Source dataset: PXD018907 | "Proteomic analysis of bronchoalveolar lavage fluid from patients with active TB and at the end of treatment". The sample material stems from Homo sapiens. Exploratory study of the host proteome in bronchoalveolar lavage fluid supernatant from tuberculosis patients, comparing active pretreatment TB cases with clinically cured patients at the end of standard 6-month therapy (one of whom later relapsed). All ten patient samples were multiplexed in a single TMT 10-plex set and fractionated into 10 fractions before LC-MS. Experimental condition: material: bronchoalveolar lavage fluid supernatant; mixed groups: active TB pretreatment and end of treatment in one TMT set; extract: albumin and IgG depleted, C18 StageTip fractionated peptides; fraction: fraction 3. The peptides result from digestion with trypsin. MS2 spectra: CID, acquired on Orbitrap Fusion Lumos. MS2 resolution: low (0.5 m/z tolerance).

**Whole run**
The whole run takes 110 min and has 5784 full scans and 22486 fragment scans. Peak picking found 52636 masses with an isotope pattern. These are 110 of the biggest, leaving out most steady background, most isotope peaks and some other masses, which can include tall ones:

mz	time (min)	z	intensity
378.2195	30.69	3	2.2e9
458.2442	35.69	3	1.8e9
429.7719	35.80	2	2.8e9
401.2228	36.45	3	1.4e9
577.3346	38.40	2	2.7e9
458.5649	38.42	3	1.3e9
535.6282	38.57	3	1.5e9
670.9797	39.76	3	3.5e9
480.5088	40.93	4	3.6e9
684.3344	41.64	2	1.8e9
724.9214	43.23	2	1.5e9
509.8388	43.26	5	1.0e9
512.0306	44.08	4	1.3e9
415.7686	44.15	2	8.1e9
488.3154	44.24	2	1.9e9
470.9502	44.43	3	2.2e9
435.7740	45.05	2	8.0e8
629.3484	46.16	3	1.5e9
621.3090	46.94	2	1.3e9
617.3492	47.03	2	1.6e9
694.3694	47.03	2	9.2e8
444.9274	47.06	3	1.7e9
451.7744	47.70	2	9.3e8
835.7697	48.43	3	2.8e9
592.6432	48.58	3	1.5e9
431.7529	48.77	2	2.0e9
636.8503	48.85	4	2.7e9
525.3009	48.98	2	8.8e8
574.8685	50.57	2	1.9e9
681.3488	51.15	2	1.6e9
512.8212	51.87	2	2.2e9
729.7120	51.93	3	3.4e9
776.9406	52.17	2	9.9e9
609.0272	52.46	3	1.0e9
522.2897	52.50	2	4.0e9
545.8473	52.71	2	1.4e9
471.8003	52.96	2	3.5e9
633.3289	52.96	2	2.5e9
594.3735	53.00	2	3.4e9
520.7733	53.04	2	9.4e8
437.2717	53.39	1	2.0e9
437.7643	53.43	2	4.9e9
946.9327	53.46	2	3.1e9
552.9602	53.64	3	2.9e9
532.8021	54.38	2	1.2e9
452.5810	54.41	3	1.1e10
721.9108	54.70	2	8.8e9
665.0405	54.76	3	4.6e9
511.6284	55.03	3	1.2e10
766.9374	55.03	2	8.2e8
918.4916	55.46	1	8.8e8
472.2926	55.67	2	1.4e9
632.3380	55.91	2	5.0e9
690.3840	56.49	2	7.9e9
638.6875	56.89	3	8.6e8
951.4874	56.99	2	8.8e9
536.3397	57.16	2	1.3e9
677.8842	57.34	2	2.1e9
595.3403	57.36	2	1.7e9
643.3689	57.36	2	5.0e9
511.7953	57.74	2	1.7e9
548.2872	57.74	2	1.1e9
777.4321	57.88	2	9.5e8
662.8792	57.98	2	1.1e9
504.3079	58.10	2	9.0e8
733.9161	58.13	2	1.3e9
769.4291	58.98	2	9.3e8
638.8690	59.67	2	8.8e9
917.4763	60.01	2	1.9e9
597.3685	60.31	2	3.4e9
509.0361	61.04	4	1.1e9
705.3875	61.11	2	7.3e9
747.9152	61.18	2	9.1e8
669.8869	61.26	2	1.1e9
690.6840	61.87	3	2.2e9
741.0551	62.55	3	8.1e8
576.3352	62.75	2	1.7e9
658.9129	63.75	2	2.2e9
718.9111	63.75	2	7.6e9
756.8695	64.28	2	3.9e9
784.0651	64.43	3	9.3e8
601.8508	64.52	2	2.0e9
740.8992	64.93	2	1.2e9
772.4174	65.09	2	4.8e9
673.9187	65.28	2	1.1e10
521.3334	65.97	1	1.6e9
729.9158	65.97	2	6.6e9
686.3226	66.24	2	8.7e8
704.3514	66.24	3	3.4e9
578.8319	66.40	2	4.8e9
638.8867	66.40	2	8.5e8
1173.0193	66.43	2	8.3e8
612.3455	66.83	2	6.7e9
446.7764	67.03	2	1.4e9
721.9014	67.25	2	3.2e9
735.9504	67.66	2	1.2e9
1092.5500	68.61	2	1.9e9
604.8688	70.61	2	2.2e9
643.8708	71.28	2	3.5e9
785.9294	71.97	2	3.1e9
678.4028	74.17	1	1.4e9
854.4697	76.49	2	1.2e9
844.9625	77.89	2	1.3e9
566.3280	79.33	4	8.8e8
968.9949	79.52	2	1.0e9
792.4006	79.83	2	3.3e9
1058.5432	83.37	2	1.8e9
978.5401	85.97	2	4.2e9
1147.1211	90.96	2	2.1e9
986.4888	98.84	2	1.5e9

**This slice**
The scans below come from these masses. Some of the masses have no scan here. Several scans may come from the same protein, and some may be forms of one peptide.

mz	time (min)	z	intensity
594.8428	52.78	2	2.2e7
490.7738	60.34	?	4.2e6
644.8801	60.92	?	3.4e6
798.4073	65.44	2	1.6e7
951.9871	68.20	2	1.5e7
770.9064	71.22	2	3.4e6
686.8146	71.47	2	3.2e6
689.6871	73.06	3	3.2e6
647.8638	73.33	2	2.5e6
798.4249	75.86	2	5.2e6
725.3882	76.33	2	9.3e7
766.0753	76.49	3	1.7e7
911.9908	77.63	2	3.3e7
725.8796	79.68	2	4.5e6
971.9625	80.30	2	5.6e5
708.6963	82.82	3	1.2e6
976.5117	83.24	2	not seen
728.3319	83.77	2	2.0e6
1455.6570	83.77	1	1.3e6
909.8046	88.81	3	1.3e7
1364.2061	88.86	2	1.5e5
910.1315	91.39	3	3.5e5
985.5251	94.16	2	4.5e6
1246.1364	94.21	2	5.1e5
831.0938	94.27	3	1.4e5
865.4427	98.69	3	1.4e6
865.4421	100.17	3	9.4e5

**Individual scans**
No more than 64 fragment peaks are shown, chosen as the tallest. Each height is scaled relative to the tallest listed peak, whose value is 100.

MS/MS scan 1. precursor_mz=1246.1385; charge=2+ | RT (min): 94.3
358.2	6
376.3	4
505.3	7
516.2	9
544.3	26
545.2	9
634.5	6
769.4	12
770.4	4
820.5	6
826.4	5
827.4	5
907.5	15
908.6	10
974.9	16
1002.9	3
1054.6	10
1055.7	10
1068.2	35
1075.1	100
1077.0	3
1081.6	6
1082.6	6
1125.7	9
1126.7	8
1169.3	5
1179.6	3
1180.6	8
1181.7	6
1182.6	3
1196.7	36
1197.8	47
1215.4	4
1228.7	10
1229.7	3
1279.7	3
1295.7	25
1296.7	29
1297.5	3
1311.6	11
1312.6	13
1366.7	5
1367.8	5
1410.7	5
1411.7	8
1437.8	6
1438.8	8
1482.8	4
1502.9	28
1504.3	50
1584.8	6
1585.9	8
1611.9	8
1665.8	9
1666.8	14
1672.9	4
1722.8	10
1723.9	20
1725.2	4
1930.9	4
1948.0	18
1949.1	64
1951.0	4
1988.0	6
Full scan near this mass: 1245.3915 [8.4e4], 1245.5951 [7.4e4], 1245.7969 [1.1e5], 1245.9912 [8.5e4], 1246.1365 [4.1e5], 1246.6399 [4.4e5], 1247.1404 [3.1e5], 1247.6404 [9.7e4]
Assigned peaks:
y8: 1196.7
b2: 544.3
b10: 1295.7
y16: 1948.0
y16++: 974.9
y5: 907.5
b4: 769.4
y9: 1311.6
y5 13C: 908.6
y6: 1054.6
y14: 1722.8
a2: 516.2
y13: 1665.8
b2 13C: 545.2
y7: 1125.7
b9: 1180.6
y2: 505.3
y4: 820.5
b9 13C: 1181.7
b12: 1437.8
b8: 1081.6
y3: 634.5
b13: 1584.8
b5: 826.4
b11: 1366.7
y10: 1410.7
b11 13C: 1367.8
b4 13C: 770.4
y16-NH3: 1930.9
y1: 376.3
y8-NH3: 1179.6
Potential peptides: {"[TMT6plex]-QWPQGPSAVDAAFSWEEK[TMT6plex]": "99%"}
Source protein: Hemopexin (HPX, P02790)

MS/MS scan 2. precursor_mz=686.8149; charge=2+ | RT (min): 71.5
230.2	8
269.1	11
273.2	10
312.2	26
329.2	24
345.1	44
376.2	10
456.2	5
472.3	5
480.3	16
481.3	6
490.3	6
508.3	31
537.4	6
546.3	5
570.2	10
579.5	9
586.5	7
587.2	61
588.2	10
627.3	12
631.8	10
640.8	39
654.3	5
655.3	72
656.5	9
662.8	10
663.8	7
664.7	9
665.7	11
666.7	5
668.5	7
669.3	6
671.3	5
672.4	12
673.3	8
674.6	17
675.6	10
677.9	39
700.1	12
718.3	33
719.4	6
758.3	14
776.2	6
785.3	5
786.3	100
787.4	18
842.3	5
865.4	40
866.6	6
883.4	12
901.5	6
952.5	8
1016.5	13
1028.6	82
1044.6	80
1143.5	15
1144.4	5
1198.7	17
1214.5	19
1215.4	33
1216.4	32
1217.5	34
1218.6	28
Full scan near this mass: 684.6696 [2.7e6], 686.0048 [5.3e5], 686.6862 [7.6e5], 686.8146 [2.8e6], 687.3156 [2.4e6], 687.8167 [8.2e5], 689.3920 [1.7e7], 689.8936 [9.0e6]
Assigned peaks: none made
Potential peptides: no peptide assigned

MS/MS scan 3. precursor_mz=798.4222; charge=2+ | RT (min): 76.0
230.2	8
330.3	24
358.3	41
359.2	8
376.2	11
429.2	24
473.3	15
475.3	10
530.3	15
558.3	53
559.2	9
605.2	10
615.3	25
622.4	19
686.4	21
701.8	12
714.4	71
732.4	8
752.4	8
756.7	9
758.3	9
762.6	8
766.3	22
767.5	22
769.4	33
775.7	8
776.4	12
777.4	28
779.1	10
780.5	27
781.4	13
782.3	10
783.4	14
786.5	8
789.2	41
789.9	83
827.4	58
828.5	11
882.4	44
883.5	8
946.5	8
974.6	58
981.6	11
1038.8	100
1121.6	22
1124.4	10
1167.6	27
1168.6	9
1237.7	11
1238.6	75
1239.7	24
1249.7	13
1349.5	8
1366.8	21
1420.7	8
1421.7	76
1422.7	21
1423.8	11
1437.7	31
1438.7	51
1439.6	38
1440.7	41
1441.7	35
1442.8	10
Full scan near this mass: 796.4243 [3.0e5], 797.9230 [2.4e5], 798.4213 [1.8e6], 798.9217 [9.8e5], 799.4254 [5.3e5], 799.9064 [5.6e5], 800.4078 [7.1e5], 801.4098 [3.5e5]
Assigned peaks:
b11: 1421.7
y11: 1238.6
b5: 714.4
b6: 827.4
b7: 974.6
b3: 558.3
y7: 882.4
b1: 358.3
precursor-H2O++: 789.2
y6: 769.4
y10: 1167.6
b4: 615.3
y11 13C: 1239.7
a1: 330.3
b2: 429.2
b8: 1121.6
b11 13C: 1422.7
a5: 686.4
y5: 622.4
a3: 530.3
b9: 1249.7
b6 13C: 828.5
y8: 981.6
y6-H2O++: 376.2
y5-NH3: 605.2
y4: 475.3
b3 13C: 559.2
y10 13C: 1168.6
y6-NH3: 752.4
y7 13C: 883.5
b1 13C: 359.2
a7: 946.5
Potential peptides: {"[TMT6plex]-QAEGVLFFQGDR": "99%"}
Source protein: Hemopexin (HPX, P02790)

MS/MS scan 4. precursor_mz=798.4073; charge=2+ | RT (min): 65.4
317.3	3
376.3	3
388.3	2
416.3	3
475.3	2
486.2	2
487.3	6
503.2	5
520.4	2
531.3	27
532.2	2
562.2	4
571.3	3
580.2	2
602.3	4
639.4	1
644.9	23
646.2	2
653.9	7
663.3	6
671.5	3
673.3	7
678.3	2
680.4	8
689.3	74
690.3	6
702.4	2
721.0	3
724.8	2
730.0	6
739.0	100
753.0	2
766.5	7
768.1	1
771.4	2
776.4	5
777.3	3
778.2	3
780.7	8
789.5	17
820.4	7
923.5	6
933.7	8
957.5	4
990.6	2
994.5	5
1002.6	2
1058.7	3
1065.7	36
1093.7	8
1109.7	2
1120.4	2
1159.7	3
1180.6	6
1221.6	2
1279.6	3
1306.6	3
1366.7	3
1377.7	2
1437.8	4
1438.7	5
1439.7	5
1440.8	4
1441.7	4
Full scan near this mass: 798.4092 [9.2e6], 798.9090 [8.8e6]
Assigned peaks:
y10: 1065.7
b3: 531.3
precursor-H2O++: 789.5
b8: 1093.7
b7: 933.7
b6: 820.4
b5: 673.3
y11: 1180.6
y8: 923.5
y6: 663.3
y9: 994.5
y7: 776.4
b4: 602.3
y12: 1279.6
b1: 317.3
b2: 416.3
y7 13C: 777.3
y5-NH3: 486.2
b3 13C: 532.2
Potential peptides: {"[TMT6plex]-SVDAAFIC[Carbamidomethyl]PGSSR": "99%"}
Source protein: Hemopexin (HPX, P02790)

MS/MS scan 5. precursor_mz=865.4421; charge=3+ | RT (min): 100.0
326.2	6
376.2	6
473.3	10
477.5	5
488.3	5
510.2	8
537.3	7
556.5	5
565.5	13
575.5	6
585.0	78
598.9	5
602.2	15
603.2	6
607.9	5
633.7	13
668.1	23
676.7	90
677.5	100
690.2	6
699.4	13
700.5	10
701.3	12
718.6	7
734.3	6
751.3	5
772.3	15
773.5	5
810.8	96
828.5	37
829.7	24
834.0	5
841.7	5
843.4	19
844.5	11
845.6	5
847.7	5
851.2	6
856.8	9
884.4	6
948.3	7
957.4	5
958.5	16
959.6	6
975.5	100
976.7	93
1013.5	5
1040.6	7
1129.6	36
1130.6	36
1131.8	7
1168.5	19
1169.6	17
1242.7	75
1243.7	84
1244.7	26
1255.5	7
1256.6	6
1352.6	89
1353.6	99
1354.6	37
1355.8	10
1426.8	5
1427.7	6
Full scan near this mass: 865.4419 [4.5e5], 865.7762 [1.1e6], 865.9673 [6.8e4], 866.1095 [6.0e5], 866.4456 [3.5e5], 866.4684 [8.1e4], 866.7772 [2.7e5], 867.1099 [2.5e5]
Assigned peaks:
b6: 975.5
y15++: 810.8
y12++: 676.7
y12: 1352.6
y10++: 585.0
b9: 1242.7
b5: 828.5
b8: 1129.6
y7: 843.4
y10: 1168.5
y10 13C: 1169.6
b6-NH3 or y8: 958.5
y6: 772.3
y4: 602.2
b8++: 565.5
b4: 699.4
y5: 701.3
y7 13C: 844.5
y3: 473.3
y11: 1255.5
y4 13C: 603.2
y11 13C: 1256.6
a3: 556.5
b11: 1426.8
b6-H2O: 957.4
Potential peptides: {"[TMT6plex]-LLQDEFPGIPSPLDAAVEC[Carbamidomethyl]HR[Deamidated]": "85%"}
Source protein: Hemopexin (HPX, P02790)

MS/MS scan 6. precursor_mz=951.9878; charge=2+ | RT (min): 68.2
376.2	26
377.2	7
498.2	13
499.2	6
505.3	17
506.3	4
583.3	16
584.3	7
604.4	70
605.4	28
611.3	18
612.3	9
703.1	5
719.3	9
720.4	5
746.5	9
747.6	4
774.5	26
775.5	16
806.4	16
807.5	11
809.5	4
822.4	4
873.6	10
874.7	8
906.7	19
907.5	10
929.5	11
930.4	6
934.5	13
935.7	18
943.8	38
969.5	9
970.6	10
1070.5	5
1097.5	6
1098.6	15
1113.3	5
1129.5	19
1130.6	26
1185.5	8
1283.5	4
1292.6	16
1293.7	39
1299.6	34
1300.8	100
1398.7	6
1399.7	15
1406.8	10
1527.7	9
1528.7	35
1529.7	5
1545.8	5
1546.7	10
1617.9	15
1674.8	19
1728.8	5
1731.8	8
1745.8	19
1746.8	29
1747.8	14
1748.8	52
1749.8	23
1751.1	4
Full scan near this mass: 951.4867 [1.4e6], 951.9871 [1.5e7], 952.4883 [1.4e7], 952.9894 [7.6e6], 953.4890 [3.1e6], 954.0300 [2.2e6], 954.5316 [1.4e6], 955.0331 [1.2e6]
Assigned peaks:
y3: 604.4
precursor-NH3++: 943.8
b9: 1299.6
y3 13C: 605.4
y1: 376.2
b5: 774.5
y7: 1129.5
b4: 611.3
y2: 505.3
y5: 806.4
a4: 583.3
y8: 1292.6
b5 13C: 775.5
b6: 934.5
b3: 498.2
a5: 746.5
y6: 969.5
b11: 1527.7
y4: 719.3
b4 13C: 612.3
y1 13C: 377.2
b10: 1398.7
b7: 1097.5
y4 13C: 720.4
y2 13C: 506.3
Potential peptides: {"[TMT6plex]-GPNLYC[Carbamidomethyl]YSDVEK[TMT6plex]": "99%"}
Source protein: Hemopexin (HPX, P02790)

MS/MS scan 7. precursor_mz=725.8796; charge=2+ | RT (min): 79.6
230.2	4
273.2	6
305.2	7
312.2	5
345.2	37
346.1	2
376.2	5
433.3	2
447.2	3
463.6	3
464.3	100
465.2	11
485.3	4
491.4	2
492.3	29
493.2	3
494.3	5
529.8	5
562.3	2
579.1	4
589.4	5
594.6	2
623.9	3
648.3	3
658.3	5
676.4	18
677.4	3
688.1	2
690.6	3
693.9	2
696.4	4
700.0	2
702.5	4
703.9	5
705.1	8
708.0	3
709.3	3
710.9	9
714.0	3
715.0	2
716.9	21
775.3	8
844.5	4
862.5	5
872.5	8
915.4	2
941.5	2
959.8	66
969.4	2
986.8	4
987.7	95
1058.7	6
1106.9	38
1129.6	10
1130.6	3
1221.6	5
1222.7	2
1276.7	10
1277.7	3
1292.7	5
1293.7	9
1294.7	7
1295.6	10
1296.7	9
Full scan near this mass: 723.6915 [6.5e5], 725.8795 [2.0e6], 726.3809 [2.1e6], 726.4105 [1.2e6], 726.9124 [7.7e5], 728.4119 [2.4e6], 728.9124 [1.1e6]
Assigned peaks:
y4 or a2: 464.3
b7: 987.7
b1: 345.2
b2: 492.3
precursor-H2O++: 716.9
b4: 676.4
b9: 1129.6
b10: 1276.7
y7: 775.3
b6: 872.5
y2-NH3: 305.2
b8: 1058.7
b4-H2O: 658.3
y8: 862.5
b3: 589.4
y3-NH3: 376.2
y4-NH3: 447.2
b9 13C: 1130.6
b4 13C: 677.4
b10 13C: 1277.7
a4: 648.3
b2 13C: 493.2
y5-NH3: 562.3
b7-H2O: 969.4
y9-H2O: 941.5
Potential peptides: {"[TMT6plex]-N[Deamidated]FPSPVDAAFR": "99%"}
Source protein: Hemopexin (HPX, P02790)

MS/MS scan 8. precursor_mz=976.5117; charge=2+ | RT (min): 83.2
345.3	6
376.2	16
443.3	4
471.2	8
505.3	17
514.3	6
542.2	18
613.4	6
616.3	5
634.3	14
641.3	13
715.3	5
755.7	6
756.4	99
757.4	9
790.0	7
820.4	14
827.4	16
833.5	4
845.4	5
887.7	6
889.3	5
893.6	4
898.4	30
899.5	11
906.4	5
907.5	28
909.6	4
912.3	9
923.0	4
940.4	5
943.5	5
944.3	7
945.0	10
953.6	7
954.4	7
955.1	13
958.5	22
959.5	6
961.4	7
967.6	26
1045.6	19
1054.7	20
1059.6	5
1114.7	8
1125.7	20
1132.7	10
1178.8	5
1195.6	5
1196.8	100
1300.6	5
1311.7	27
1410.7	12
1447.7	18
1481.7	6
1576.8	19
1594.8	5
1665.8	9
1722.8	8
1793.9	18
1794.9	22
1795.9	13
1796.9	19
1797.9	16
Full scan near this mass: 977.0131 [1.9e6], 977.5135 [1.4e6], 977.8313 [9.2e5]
Against scan 1, this peptide measures about 539.25 Da lighter. Shared peaks include that scan's y4, y5, y6, y7, y8, y9, y10 and y13. Shifted by that mass: that scan's b8 to 542.2 (b4 here), b9 to 641.3 (b5 here), b10 to 756.4 (b6 here), b11 to 827.4 (b7 here), b12 to 898.4 (b8 here).
Assigned peaks:
y8: 1196.8
b6: 756.4
b8: 898.4
y5: 907.5
y9: 1311.7
precursor-H2O++: 967.6
y7: 1125.7
y6: 1054.7
b9: 1045.6
b13: 1576.8
b12: 1447.7
b4: 542.2
y2: 505.3
y1: 376.2
b7: 827.4
y4: 820.4
y3: 634.3
b5: 641.3
y10: 1410.7
b8 13C: 899.5
b10: 1132.7
y13: 1665.8
b6 13C: 757.4
b3: 471.2
y11: 1481.7
a4: 514.3
a5: 613.4
b11-H2O: 1300.6
y3-H2O: 616.3
y13++: 833.5
a3: 443.3
Potential peptides: {"[TMT6plex]-GPSAVDAAFSWEEK[TMT6plex]": "99%"}
Source protein: Hemopexin (HPX, P02790)

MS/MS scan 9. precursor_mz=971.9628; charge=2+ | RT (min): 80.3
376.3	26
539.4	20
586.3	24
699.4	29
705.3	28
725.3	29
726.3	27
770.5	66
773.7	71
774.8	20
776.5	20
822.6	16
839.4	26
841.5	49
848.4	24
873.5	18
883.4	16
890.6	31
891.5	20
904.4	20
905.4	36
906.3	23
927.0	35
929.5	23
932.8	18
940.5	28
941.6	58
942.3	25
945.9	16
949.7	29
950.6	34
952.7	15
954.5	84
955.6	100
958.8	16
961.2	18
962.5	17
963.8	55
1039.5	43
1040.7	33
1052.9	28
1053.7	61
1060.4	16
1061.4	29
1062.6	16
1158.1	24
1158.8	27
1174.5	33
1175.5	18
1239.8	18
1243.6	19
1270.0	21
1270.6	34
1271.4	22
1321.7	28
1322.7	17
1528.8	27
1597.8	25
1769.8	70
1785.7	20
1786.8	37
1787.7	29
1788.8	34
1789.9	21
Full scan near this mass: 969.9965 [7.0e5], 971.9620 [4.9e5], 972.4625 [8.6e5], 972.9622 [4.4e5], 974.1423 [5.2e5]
Assigned peaks: none made
Potential peptides: unidentified

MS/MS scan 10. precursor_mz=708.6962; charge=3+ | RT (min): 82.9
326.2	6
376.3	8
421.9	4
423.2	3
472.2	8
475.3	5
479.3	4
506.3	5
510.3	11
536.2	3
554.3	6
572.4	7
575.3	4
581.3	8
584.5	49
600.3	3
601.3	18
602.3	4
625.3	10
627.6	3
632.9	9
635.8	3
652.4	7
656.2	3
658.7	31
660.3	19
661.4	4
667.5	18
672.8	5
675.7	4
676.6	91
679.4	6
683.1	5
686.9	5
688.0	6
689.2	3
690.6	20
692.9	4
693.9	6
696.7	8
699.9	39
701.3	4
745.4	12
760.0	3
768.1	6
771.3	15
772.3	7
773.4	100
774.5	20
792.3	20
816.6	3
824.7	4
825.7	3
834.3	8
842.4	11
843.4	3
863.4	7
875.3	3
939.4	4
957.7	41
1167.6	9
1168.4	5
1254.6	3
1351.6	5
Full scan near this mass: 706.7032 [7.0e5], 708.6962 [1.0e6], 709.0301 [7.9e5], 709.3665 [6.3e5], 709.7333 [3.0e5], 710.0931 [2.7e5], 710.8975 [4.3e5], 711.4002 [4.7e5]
Assigned peaks:
b5: 773.4
y12++: 676.6
y10++ or b9++: 584.5
b7 or y8: 957.7
b5 13C: 774.5
b4: 660.3
y4: 601.3
y12-H2O++: 667.5
y6: 771.3
a5: 745.4
y7: 842.4
b10-H2O++: 632.9
y10 or b9: 1167.6
y3: 472.2
y6 13C: 772.3
y12: 1351.6
b2: 506.3
y4 13C: 602.3
y7++: 421.9
b4 13C: 661.4
y11: 1254.6
y7 13C: 843.4
Potential peptides: {"[TMT6plex]-EFPGIPSPLDAAVEC[Carbamidomethyl]HR": "99%"}
Source protein: Hemopexin (HPX, P02790)

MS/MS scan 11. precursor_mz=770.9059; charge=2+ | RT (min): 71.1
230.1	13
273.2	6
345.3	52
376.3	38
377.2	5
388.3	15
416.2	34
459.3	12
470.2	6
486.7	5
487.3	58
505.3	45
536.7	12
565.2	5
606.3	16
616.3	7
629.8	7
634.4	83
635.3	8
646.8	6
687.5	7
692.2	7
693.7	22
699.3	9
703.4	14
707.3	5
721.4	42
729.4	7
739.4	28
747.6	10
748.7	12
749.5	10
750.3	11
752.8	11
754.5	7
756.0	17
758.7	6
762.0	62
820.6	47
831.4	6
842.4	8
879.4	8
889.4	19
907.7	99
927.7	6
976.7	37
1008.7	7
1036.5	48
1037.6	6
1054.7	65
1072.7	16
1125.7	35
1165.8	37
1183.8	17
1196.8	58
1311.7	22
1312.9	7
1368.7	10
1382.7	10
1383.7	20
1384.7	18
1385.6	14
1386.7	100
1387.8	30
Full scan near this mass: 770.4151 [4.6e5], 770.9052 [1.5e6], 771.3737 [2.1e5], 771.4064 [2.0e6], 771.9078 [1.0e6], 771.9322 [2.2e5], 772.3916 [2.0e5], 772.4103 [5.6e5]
Compared with scan 8, this peptide measures about 411.21 Da lighter. Shared peaks include that scan's y1, y2, y4, y5, y6, y7 and y8. Moved by the same mass: that scan's b6 to 345.3 (b1 here), b7 to 416.2 (b2 here), b8 to 487.3 (b3 here), b10 to 721.4 (b5 here), b12 to 1036.5 (b7 here).
Assigned peaks:
y5: 907.7
y3 or b4: 634.4
y6: 1054.7
precursor-H2O++: 762.0
b3: 487.3
y8: 1196.8
b1: 345.3
b7: 1036.5
y4: 820.6
y2: 505.3
b5: 721.4
y1: 376.3
b8: 1165.8
y7: 1125.7
b2: 416.2
b6-H2O or y5-H2O: 889.4
a4: 606.3
a2: 388.3
b5-H2O: 703.4
a3: 459.3
a7: 1008.7
y1 13C: 377.2
Potential peptides: {"[TMT6plex]-DAAFSWEEK[TMT6plex]": "99%"}
Source protein: Hemopexin (HPX, P02790)

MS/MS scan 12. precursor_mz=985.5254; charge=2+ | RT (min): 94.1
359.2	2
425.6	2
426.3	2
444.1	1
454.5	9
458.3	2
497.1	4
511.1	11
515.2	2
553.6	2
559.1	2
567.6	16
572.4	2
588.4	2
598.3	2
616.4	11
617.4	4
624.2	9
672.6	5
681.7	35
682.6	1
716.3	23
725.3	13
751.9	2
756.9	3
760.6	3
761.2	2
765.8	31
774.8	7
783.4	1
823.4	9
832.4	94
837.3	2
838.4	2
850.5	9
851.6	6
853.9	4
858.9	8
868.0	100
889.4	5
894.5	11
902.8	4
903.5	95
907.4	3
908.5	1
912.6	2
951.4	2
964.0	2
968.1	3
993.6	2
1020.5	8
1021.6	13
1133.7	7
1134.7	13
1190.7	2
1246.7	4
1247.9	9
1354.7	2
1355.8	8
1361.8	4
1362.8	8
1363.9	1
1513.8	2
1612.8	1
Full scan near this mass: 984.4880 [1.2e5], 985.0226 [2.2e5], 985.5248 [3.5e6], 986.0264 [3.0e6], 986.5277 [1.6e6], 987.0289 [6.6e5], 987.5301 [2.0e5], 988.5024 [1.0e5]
Assigned peaks:
b6-H2O: 832.4
b11++: 681.7
b9++: 567.6
b12++: 725.3
b4: 616.4
b8++: 511.1
b6: 850.5
b10++: 624.2
b8: 1020.5
b9: 1133.7
b6 13C: 851.6
b7-H2O: 889.4
b4 13C: 617.4
b11: 1361.8
b3-H2O: 497.1
b10: 1246.7
y15++: 756.9
b7: 907.4
y13: 1354.7
b3: 515.2
b2: 458.3
b7 13C: 908.5
Potential peptides: {"[TMT6plex]-EVGTPHGIILDSVDAAF": "99%"}
Source protein: Hemopexin (HPX, P02790)

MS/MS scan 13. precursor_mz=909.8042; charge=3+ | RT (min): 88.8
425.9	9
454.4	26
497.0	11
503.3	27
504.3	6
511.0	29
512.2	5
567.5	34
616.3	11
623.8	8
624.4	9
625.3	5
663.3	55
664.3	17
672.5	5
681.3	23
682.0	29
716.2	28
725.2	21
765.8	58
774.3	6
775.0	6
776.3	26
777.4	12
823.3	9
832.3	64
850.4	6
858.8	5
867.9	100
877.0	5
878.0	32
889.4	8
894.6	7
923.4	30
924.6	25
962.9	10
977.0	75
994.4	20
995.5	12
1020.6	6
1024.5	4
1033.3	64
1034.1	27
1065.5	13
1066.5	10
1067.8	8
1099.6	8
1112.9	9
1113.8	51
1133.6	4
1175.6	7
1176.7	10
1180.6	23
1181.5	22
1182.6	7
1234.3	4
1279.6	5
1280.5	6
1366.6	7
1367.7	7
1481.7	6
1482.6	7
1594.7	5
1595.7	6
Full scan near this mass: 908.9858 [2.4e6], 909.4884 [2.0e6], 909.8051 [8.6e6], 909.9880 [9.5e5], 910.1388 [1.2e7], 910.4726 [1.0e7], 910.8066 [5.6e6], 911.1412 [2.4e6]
Compared with scan 12, this peptide measures about 757.35 Da heavier. Shared peaks include that scan's b4, b6, b8, b8++, b9, b9++, b11++ and b12++.
Assigned peaks:
b15++: 867.9
b18++: 1033.3
b14++: 832.3
y6: 663.3
b9++: 567.5
y8: 923.4
b8++: 511.0
y5: 503.3
y7: 776.3
b7++: 454.4
y11: 1180.6
b11++: 681.3
b12++: 725.2
y9: 994.4
y6 13C: 664.3
y10: 1065.5
y7 13C: 777.4
y9 13C: 995.5
b4: 616.3
y10 13C: 1066.5
b6++: 425.9
b19++: 1112.9
b7-H2O: 889.4
y13: 1366.6
y13 13C: 1367.7
y14 13C: 1482.6
y5 13C: 504.3
b6: 850.4
y14: 1481.7
b8: 1020.6
b13++: 774.3
y12: 1279.6
y15: 1594.7
b9: 1133.6
Potential peptides: {"[TMT6plex]-EVGTPHGIILDSVDAAFIC[Carbamidomethyl]PGSSR": "99%"}
Source protein: Hemopexin (HPX, P02790)

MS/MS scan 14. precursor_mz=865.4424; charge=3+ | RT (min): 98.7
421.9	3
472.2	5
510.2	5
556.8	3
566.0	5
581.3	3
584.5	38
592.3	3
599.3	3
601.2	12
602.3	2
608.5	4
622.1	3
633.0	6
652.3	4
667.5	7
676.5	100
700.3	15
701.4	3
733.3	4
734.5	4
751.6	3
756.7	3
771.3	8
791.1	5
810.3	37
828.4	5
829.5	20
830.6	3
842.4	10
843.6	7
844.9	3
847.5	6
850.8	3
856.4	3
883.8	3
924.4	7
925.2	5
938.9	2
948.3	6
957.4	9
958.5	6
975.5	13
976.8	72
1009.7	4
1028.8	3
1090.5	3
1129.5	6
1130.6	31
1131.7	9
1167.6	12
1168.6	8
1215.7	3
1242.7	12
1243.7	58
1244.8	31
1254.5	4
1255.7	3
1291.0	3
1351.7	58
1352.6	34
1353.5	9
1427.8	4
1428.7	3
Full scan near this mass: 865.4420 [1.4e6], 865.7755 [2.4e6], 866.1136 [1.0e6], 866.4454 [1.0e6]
Relative to scan 10, the neutral mass is about 470.24 Da heavier. Shared peaks include that scan's y3, y4, y6, y7, y11, y12 and y12++. Shifted by that mass: scan 10's b4 to 1130.6 (b8 here), b5 to 1243.7 (b9 here).
Assigned peaks:
y12++: 676.5
b9: 1243.7
y12: 1351.7
y10++: 584.5
y15++: 810.3
y12 13C: 1352.6
b9 13C: 1244.8
b8: 1130.6
b5: 829.5
y5: 700.3
y10: 1167.6
y4: 601.2
y7: 842.4
y8: 957.4
b8 13C: 1131.7
y6: 771.3
y10 13C: 1168.6
y3: 472.2
y11: 1254.5
b11: 1427.8
y5 13C: 701.4
y11 13C: 1255.7
a9: 1215.7
b5 13C: 830.6
b11 13C: 1428.7
y4 13C: 602.3
Potential peptides: {"[TMT6plex]-LLQ[Deamidated]DEFPGIPSPLDAAVEC[Carbamidomethyl]HR": "70%"}
Source protein: Hemopexin (HPX, P02790), if the peptide is right

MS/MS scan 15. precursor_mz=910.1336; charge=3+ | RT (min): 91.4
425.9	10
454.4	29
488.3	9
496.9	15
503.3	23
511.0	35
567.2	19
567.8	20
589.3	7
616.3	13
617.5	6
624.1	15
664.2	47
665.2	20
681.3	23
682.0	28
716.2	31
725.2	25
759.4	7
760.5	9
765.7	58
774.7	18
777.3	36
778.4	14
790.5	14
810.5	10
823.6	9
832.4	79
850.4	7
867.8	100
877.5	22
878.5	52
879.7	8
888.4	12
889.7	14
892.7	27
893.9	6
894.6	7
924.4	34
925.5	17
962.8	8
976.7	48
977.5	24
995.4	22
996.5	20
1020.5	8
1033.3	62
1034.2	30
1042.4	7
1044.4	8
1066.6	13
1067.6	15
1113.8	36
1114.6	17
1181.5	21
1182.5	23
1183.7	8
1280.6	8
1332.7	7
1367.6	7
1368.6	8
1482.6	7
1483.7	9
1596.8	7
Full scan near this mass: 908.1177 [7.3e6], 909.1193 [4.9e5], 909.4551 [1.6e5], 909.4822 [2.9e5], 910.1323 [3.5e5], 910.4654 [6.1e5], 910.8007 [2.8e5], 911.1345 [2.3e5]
Assigned peaks: none made
Potential peptides: not identified

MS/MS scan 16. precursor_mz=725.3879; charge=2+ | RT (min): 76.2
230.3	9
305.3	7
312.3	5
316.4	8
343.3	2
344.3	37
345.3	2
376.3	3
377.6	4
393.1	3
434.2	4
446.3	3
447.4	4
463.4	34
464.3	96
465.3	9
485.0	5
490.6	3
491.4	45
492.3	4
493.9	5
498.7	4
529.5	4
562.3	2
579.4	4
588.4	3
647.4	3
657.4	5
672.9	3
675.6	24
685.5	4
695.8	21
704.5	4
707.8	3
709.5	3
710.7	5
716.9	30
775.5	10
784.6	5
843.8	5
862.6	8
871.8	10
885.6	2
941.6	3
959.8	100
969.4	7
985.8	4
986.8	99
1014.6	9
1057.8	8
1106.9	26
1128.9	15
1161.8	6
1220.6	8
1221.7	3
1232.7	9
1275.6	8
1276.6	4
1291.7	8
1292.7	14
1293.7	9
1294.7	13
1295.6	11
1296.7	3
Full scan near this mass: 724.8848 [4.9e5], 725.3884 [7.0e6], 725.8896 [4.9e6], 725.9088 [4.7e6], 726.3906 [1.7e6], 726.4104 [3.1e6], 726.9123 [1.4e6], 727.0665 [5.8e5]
Assigned peaks:
y9: 959.8
b7: 986.8
y4: 464.3
b2: 491.4
b1: 344.3
a2: 463.4
precursor-H2O++: 716.9
y10: 1106.9
b4: 675.6
b9: 1128.9
y7: 775.5
b6: 871.8
y4 13C: 465.3
b10: 1275.6
b8: 1057.8
a1: 316.4
y8: 862.6
y2-NH3: 305.3
b4-H2O: 657.4
b2 13C: 492.3
b10 13C: 1276.6
y4-NH3: 447.4
y5: 579.4
a4: 647.4
y9-H2O: 941.6
b3: 588.4
Potential peptides: {"[TMT6plex]-NFPSPVDAAFR": "99%"}
Source protein: Hemopexin (HPX, P02790)

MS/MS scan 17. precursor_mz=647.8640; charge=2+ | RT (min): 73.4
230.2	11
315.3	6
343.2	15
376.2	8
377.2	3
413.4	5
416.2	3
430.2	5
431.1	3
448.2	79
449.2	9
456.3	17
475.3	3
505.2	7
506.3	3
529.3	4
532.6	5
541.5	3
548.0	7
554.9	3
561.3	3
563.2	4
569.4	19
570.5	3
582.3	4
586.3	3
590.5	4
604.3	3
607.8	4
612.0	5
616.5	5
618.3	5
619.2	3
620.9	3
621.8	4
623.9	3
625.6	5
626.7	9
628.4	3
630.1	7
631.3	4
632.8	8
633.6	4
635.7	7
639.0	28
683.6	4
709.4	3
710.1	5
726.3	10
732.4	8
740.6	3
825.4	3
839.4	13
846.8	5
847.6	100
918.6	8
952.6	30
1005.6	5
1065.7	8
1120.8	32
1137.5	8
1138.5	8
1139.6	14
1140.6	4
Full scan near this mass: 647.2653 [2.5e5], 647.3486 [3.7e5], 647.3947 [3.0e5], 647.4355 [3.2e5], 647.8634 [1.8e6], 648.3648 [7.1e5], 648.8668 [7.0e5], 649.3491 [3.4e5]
Assigned peaks:
b5: 847.6
y4: 448.2
y8: 952.6
precursor-H2O++: 639.0
b3: 569.4
b2: 456.3
b1: 343.2
y7: 839.4
y6: 726.3
y4 13C: 449.2
b6: 918.6
b4: 732.4
a1: 315.3
b7: 1005.6
y4-H2O: 430.2
y5: 563.2
y3: 377.2
b3 13C: 570.5
a3: 541.5
Potential peptides: {"[TMT6plex]-LLIYDASN[Deamidated]R": "99%"}
Source protein: Immunoglobulin kappa variable 3D-11 (IGKV3D-11, A0A0A0MRZ8) (or a close relative)

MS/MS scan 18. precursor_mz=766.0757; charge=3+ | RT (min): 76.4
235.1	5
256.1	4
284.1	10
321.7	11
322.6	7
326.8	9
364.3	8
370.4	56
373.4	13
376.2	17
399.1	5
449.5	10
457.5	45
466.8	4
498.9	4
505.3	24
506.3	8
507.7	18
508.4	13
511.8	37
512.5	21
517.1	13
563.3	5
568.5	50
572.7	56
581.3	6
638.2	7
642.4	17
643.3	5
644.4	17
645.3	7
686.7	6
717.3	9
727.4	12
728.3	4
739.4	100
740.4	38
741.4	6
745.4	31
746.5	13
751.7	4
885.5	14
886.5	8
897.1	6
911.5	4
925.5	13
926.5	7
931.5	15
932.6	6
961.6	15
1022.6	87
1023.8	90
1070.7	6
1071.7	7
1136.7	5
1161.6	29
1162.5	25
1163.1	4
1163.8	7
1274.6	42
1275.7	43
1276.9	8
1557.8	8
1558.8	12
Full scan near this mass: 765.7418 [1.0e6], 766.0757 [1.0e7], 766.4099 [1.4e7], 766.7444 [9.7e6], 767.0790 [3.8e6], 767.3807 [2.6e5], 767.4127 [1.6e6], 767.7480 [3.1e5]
Assigned peaks:
y4: 739.4
y6: 1022.6
y4++: 370.4
y7++: 568.5
b10: 1274.6
y4 13C: 740.4
y6++: 511.8
b6: 745.4
b9: 1161.6
b9 13C: 1162.5
y2: 505.3
b8-H2O++: 507.7
y1: 376.2
b5: 644.4
y3: 642.4
b7: 931.5
b6 13C: 746.5
y5: 925.5
b6++: 373.4
b8++: 517.1
b6-H2O: 727.4
y3++: 321.7
y2 13C: 506.3
b12: 1557.8
b5 13C: 645.3
b7 13C: 932.6
b9++: 581.3
y3 13C: 643.3
Potential peptides: {"[TMT6plex]-SGAQATWTELPWPHEK[TMT6plex]": "99%"}
Source protein: Hemopexin (HPX, P02790)

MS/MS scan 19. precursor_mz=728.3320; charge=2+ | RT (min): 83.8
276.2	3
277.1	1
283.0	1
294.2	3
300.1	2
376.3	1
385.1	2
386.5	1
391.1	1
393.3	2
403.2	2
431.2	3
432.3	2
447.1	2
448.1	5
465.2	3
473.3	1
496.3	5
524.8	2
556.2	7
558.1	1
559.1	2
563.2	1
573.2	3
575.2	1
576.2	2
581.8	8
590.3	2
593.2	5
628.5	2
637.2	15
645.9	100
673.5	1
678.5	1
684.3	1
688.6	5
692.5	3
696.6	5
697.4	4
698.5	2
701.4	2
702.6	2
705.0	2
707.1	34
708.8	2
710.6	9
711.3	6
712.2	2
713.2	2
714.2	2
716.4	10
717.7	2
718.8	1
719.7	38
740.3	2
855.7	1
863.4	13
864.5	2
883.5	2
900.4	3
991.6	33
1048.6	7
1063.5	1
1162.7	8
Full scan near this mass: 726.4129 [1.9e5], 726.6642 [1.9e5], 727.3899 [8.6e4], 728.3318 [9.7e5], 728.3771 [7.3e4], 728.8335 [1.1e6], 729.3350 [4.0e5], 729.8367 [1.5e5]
Assigned peaks:
precursor-H2O++: 719.7
b5: 991.6
b4: 863.4
b3: 716.4
b6: 1048.6
b2: 556.2
y4-NH3: 448.1
y5: 593.2
y4: 465.2
y7: 900.4
y2-H2O: 276.2
y2: 294.2
y5-NH3: 576.2
b4 13C: 864.5
y6: 740.3
Potential peptides: {"[TMT6plex]-YYC[Carbamidomethyl]FQGNQF": "99%"}
Source protein: Hemopexin (HPX, P02790)

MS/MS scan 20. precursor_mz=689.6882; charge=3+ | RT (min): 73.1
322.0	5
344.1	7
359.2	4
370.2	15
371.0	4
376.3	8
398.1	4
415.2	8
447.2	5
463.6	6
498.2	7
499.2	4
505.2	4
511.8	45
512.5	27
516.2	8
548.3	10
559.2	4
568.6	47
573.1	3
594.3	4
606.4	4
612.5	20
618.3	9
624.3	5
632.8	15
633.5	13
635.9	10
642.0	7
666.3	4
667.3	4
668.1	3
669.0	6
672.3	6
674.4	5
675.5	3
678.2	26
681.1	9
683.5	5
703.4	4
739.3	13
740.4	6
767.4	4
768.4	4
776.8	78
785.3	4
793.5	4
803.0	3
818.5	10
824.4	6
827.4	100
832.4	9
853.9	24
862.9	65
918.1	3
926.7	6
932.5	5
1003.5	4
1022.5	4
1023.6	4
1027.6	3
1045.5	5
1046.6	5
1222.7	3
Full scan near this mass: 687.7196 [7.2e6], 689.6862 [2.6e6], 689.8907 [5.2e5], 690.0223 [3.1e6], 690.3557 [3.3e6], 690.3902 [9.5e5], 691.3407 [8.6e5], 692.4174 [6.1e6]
Against scan 18, the neutral mass is about 229.16 Da lighter. Shared peaks include scan 18's y1, y2, y4, y4++, y6, y6++ and y7++. Moved by the same mass: that scan's b5 to 415.2, b6 to 516.2, b9 to 932.5, b10 to 1045.5.
Assigned peaks:
y11++: 827.4
y10++: 776.8
y12++: 862.9
y7++: 568.6
y6++: 511.8
y12-NH3++ or y12-H2O++: 853.9
y8++: 632.8
y4++: 370.2
y4: 739.3
y14-H2O+++ or y14-NH3+++: 635.9
y13+++: 618.3
y1: 376.3
b5: 415.2
b6: 516.2
b6-H2O: 498.2
b4: 344.1
y4 13C: 740.4
b9: 932.5
b10: 1045.5
y9++: 683.5
y6: 1022.5
y2: 505.2
b5-NH3: 398.1
y1-NH3: 359.2
Potential peptides: {"SGAQATWTELPWPHEK[TMT6plex]": "99%"}
Source protein: Hemopexin (HPX, P02790)

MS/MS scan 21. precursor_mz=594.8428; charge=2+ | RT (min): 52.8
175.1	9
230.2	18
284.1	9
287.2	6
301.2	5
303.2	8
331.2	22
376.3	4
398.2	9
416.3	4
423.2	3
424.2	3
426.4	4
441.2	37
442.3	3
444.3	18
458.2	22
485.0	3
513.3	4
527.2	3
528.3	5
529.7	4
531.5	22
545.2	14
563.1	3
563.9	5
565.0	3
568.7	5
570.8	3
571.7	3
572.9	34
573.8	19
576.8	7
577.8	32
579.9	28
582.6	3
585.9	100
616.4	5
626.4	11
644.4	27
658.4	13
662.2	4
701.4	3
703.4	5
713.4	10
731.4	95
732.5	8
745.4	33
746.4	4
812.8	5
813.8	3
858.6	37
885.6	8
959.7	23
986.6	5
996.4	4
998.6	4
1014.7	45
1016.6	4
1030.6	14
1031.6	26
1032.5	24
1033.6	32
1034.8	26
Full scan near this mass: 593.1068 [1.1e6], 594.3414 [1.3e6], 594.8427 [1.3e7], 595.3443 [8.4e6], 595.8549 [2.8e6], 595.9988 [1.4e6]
Assigned peaks:
precursor-H2O++: 585.9
b5: 731.4
b8: 1014.7
y4-NH3: 441.2
y8: 858.6
y7: 745.4
b4: 644.4
b1: 331.2
y4: 458.2
b3: 531.5
b2: 444.3
y5: 545.2
y6: 658.4
b4-H2O: 626.4
b5-H2O: 713.4
y1: 175.1
b7: 885.6
b5 13C: 732.5
a1: 303.2
y2-NH3: 287.2
a8: 986.6
y5-NH3: 528.3
a2: 416.3
y7 13C: 746.4
b3-H2O: 513.3
b2-H2O: 426.4
y5-H2O: 527.2
y4-NH3 13C: 442.3
Potential peptides: {"[TMT6plex]-TLSLSPGER": "99%"}
Source protein: Immunoglobulin kappa variable 3D-11 (IGKV3D-11, A0A0A0MRZ8) (or a close relative)

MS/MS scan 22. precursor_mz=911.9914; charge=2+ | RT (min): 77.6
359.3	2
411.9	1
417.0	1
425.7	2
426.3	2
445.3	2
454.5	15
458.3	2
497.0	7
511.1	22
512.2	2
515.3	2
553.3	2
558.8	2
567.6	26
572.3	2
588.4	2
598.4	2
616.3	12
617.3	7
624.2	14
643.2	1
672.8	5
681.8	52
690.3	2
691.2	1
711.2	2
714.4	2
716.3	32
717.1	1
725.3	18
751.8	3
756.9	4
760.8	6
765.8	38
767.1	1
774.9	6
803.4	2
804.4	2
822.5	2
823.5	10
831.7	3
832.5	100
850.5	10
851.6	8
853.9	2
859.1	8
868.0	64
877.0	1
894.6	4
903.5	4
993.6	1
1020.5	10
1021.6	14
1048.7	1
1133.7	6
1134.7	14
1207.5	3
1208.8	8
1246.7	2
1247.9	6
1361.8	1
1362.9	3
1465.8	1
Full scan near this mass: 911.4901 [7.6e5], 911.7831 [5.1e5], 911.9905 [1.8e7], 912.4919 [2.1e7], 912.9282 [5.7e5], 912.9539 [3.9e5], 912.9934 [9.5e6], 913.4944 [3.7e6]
Against scan 12, this peptide measures about 147.07 Da lighter. Recurring here: that scan's b8++, b9, b9++, b10, b10++, b11, b11++ and b12++. Moved by the same mass: that scan's y13 to 1207.5 (y12 here).
Assigned peaks:
b6-H2O: 832.5
b11++: 681.8
b9++: 567.6
b8++: 511.1
b12++: 725.3
b10++: 624.2
b4: 616.3
b8: 1020.5
b6: 850.5
b9: 1133.7
y12: 1207.5
b1: 359.3
b10: 1246.7
y8: 803.4
y7: 690.3
b11: 1361.8
Potential peptides: {"[TMT6plex]-EVGTPHGIILDSVDAA": "99%"}
Source protein: Hemopexin (HPX, P02790)

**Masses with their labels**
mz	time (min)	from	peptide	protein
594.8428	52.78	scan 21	[TMT6plex]-TLSLSPGER	IGKV3D-11 (or a close relative)
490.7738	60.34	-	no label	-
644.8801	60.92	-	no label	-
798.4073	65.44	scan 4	[TMT6plex]-SVDAAFIC[Carbamidomethyl]PGSSR	HPX
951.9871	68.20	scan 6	[TMT6plex]-GPNLYC[Carbamidomethyl]YSDVEK[TMT6plex]	HPX
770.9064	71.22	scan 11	[TMT6plex]-DAAFSWEEK[TMT6plex]	HPX
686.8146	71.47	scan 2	no label	-
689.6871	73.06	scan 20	SGAQATWTELPWPHEK[TMT6plex]	HPX
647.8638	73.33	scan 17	[TMT6plex]-LLIYDASN[Deamidated]R	IGKV3D-11 (or a close relative)
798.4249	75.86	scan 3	[TMT6plex]-QAEGVLFFQGDR	HPX
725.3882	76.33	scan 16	[TMT6plex]-NFPSPVDAAFR	HPX
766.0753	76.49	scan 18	[TMT6plex]-SGAQATWTELPWPHEK[TMT6plex]	HPX
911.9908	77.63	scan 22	[TMT6plex]-EVGTPHGIILDSVDAA	HPX
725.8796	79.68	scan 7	[TMT6plex]-N[Deamidated]FPSPVDAAFR	HPX
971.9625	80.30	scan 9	no label	-
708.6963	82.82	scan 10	[TMT6plex]-EFPGIPSPLDAAVEC[Carbamidomethyl]HR	HPX
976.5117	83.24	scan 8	[TMT6plex]-GPSAVDAAFSWEEK[TMT6plex]	HPX
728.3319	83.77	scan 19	[TMT6plex]-YYC[Carbamidomethyl]FQGNQF	HPX
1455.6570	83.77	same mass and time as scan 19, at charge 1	[TMT6plex]-YYC[Carbamidomethyl]FQGNQF	HPX
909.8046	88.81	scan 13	[TMT6plex]-EVGTPHGIILDSVDAAFIC[Carbamidomethyl]PGSSR	HPX
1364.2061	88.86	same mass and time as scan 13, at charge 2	[TMT6plex]-EVGTPHGIILDSVDAAFIC[Carbamidomethyl]PGSSR	HPX
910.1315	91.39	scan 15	no label	-
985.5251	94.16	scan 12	[TMT6plex]-EVGTPHGIILDSVDAAF	HPX
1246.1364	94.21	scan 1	[TMT6plex]-QWPQGPSAVDAAFSWEEK[TMT6plex]	HPX
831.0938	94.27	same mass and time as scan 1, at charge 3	[TMT6plex]-QWPQGPSAVDAAFSWEEK[TMT6plex]	HPX
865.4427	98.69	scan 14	[TMT6plex]-LLQ[Deamidated]DEFPGIPSPLDAAVEC[Carbamidomethyl]HR (uncertain)	HPX, if the peptide is right
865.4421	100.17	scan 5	[TMT6plex]-LLQDEFPGIPSPLDAAVEC[Carbamidomethyl]HR[Deamidated]	HPX

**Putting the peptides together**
- Scans 1, 3, 4, 5, 6, 7, 8, 10, 11, 12, 13, 16, 18, 19, 20 and 22: 14 peptides of Hemopexin (HPX, P02790). These scans cover residues 92-102, 131-151, 155-166, 198-206, 300-317, 348-371, 387-402 and 430-441 of its 462 residues. Scan 14 may belong here too.
- Scans 17 and 21: 2 peptides of Immunoglobulin kappa variable 3D-11 (IGKV3D-11, A0A0A0MRZ8). These scans cover residues 30-38 and 66-74 of its 115 residues. Each could also come from a close relative.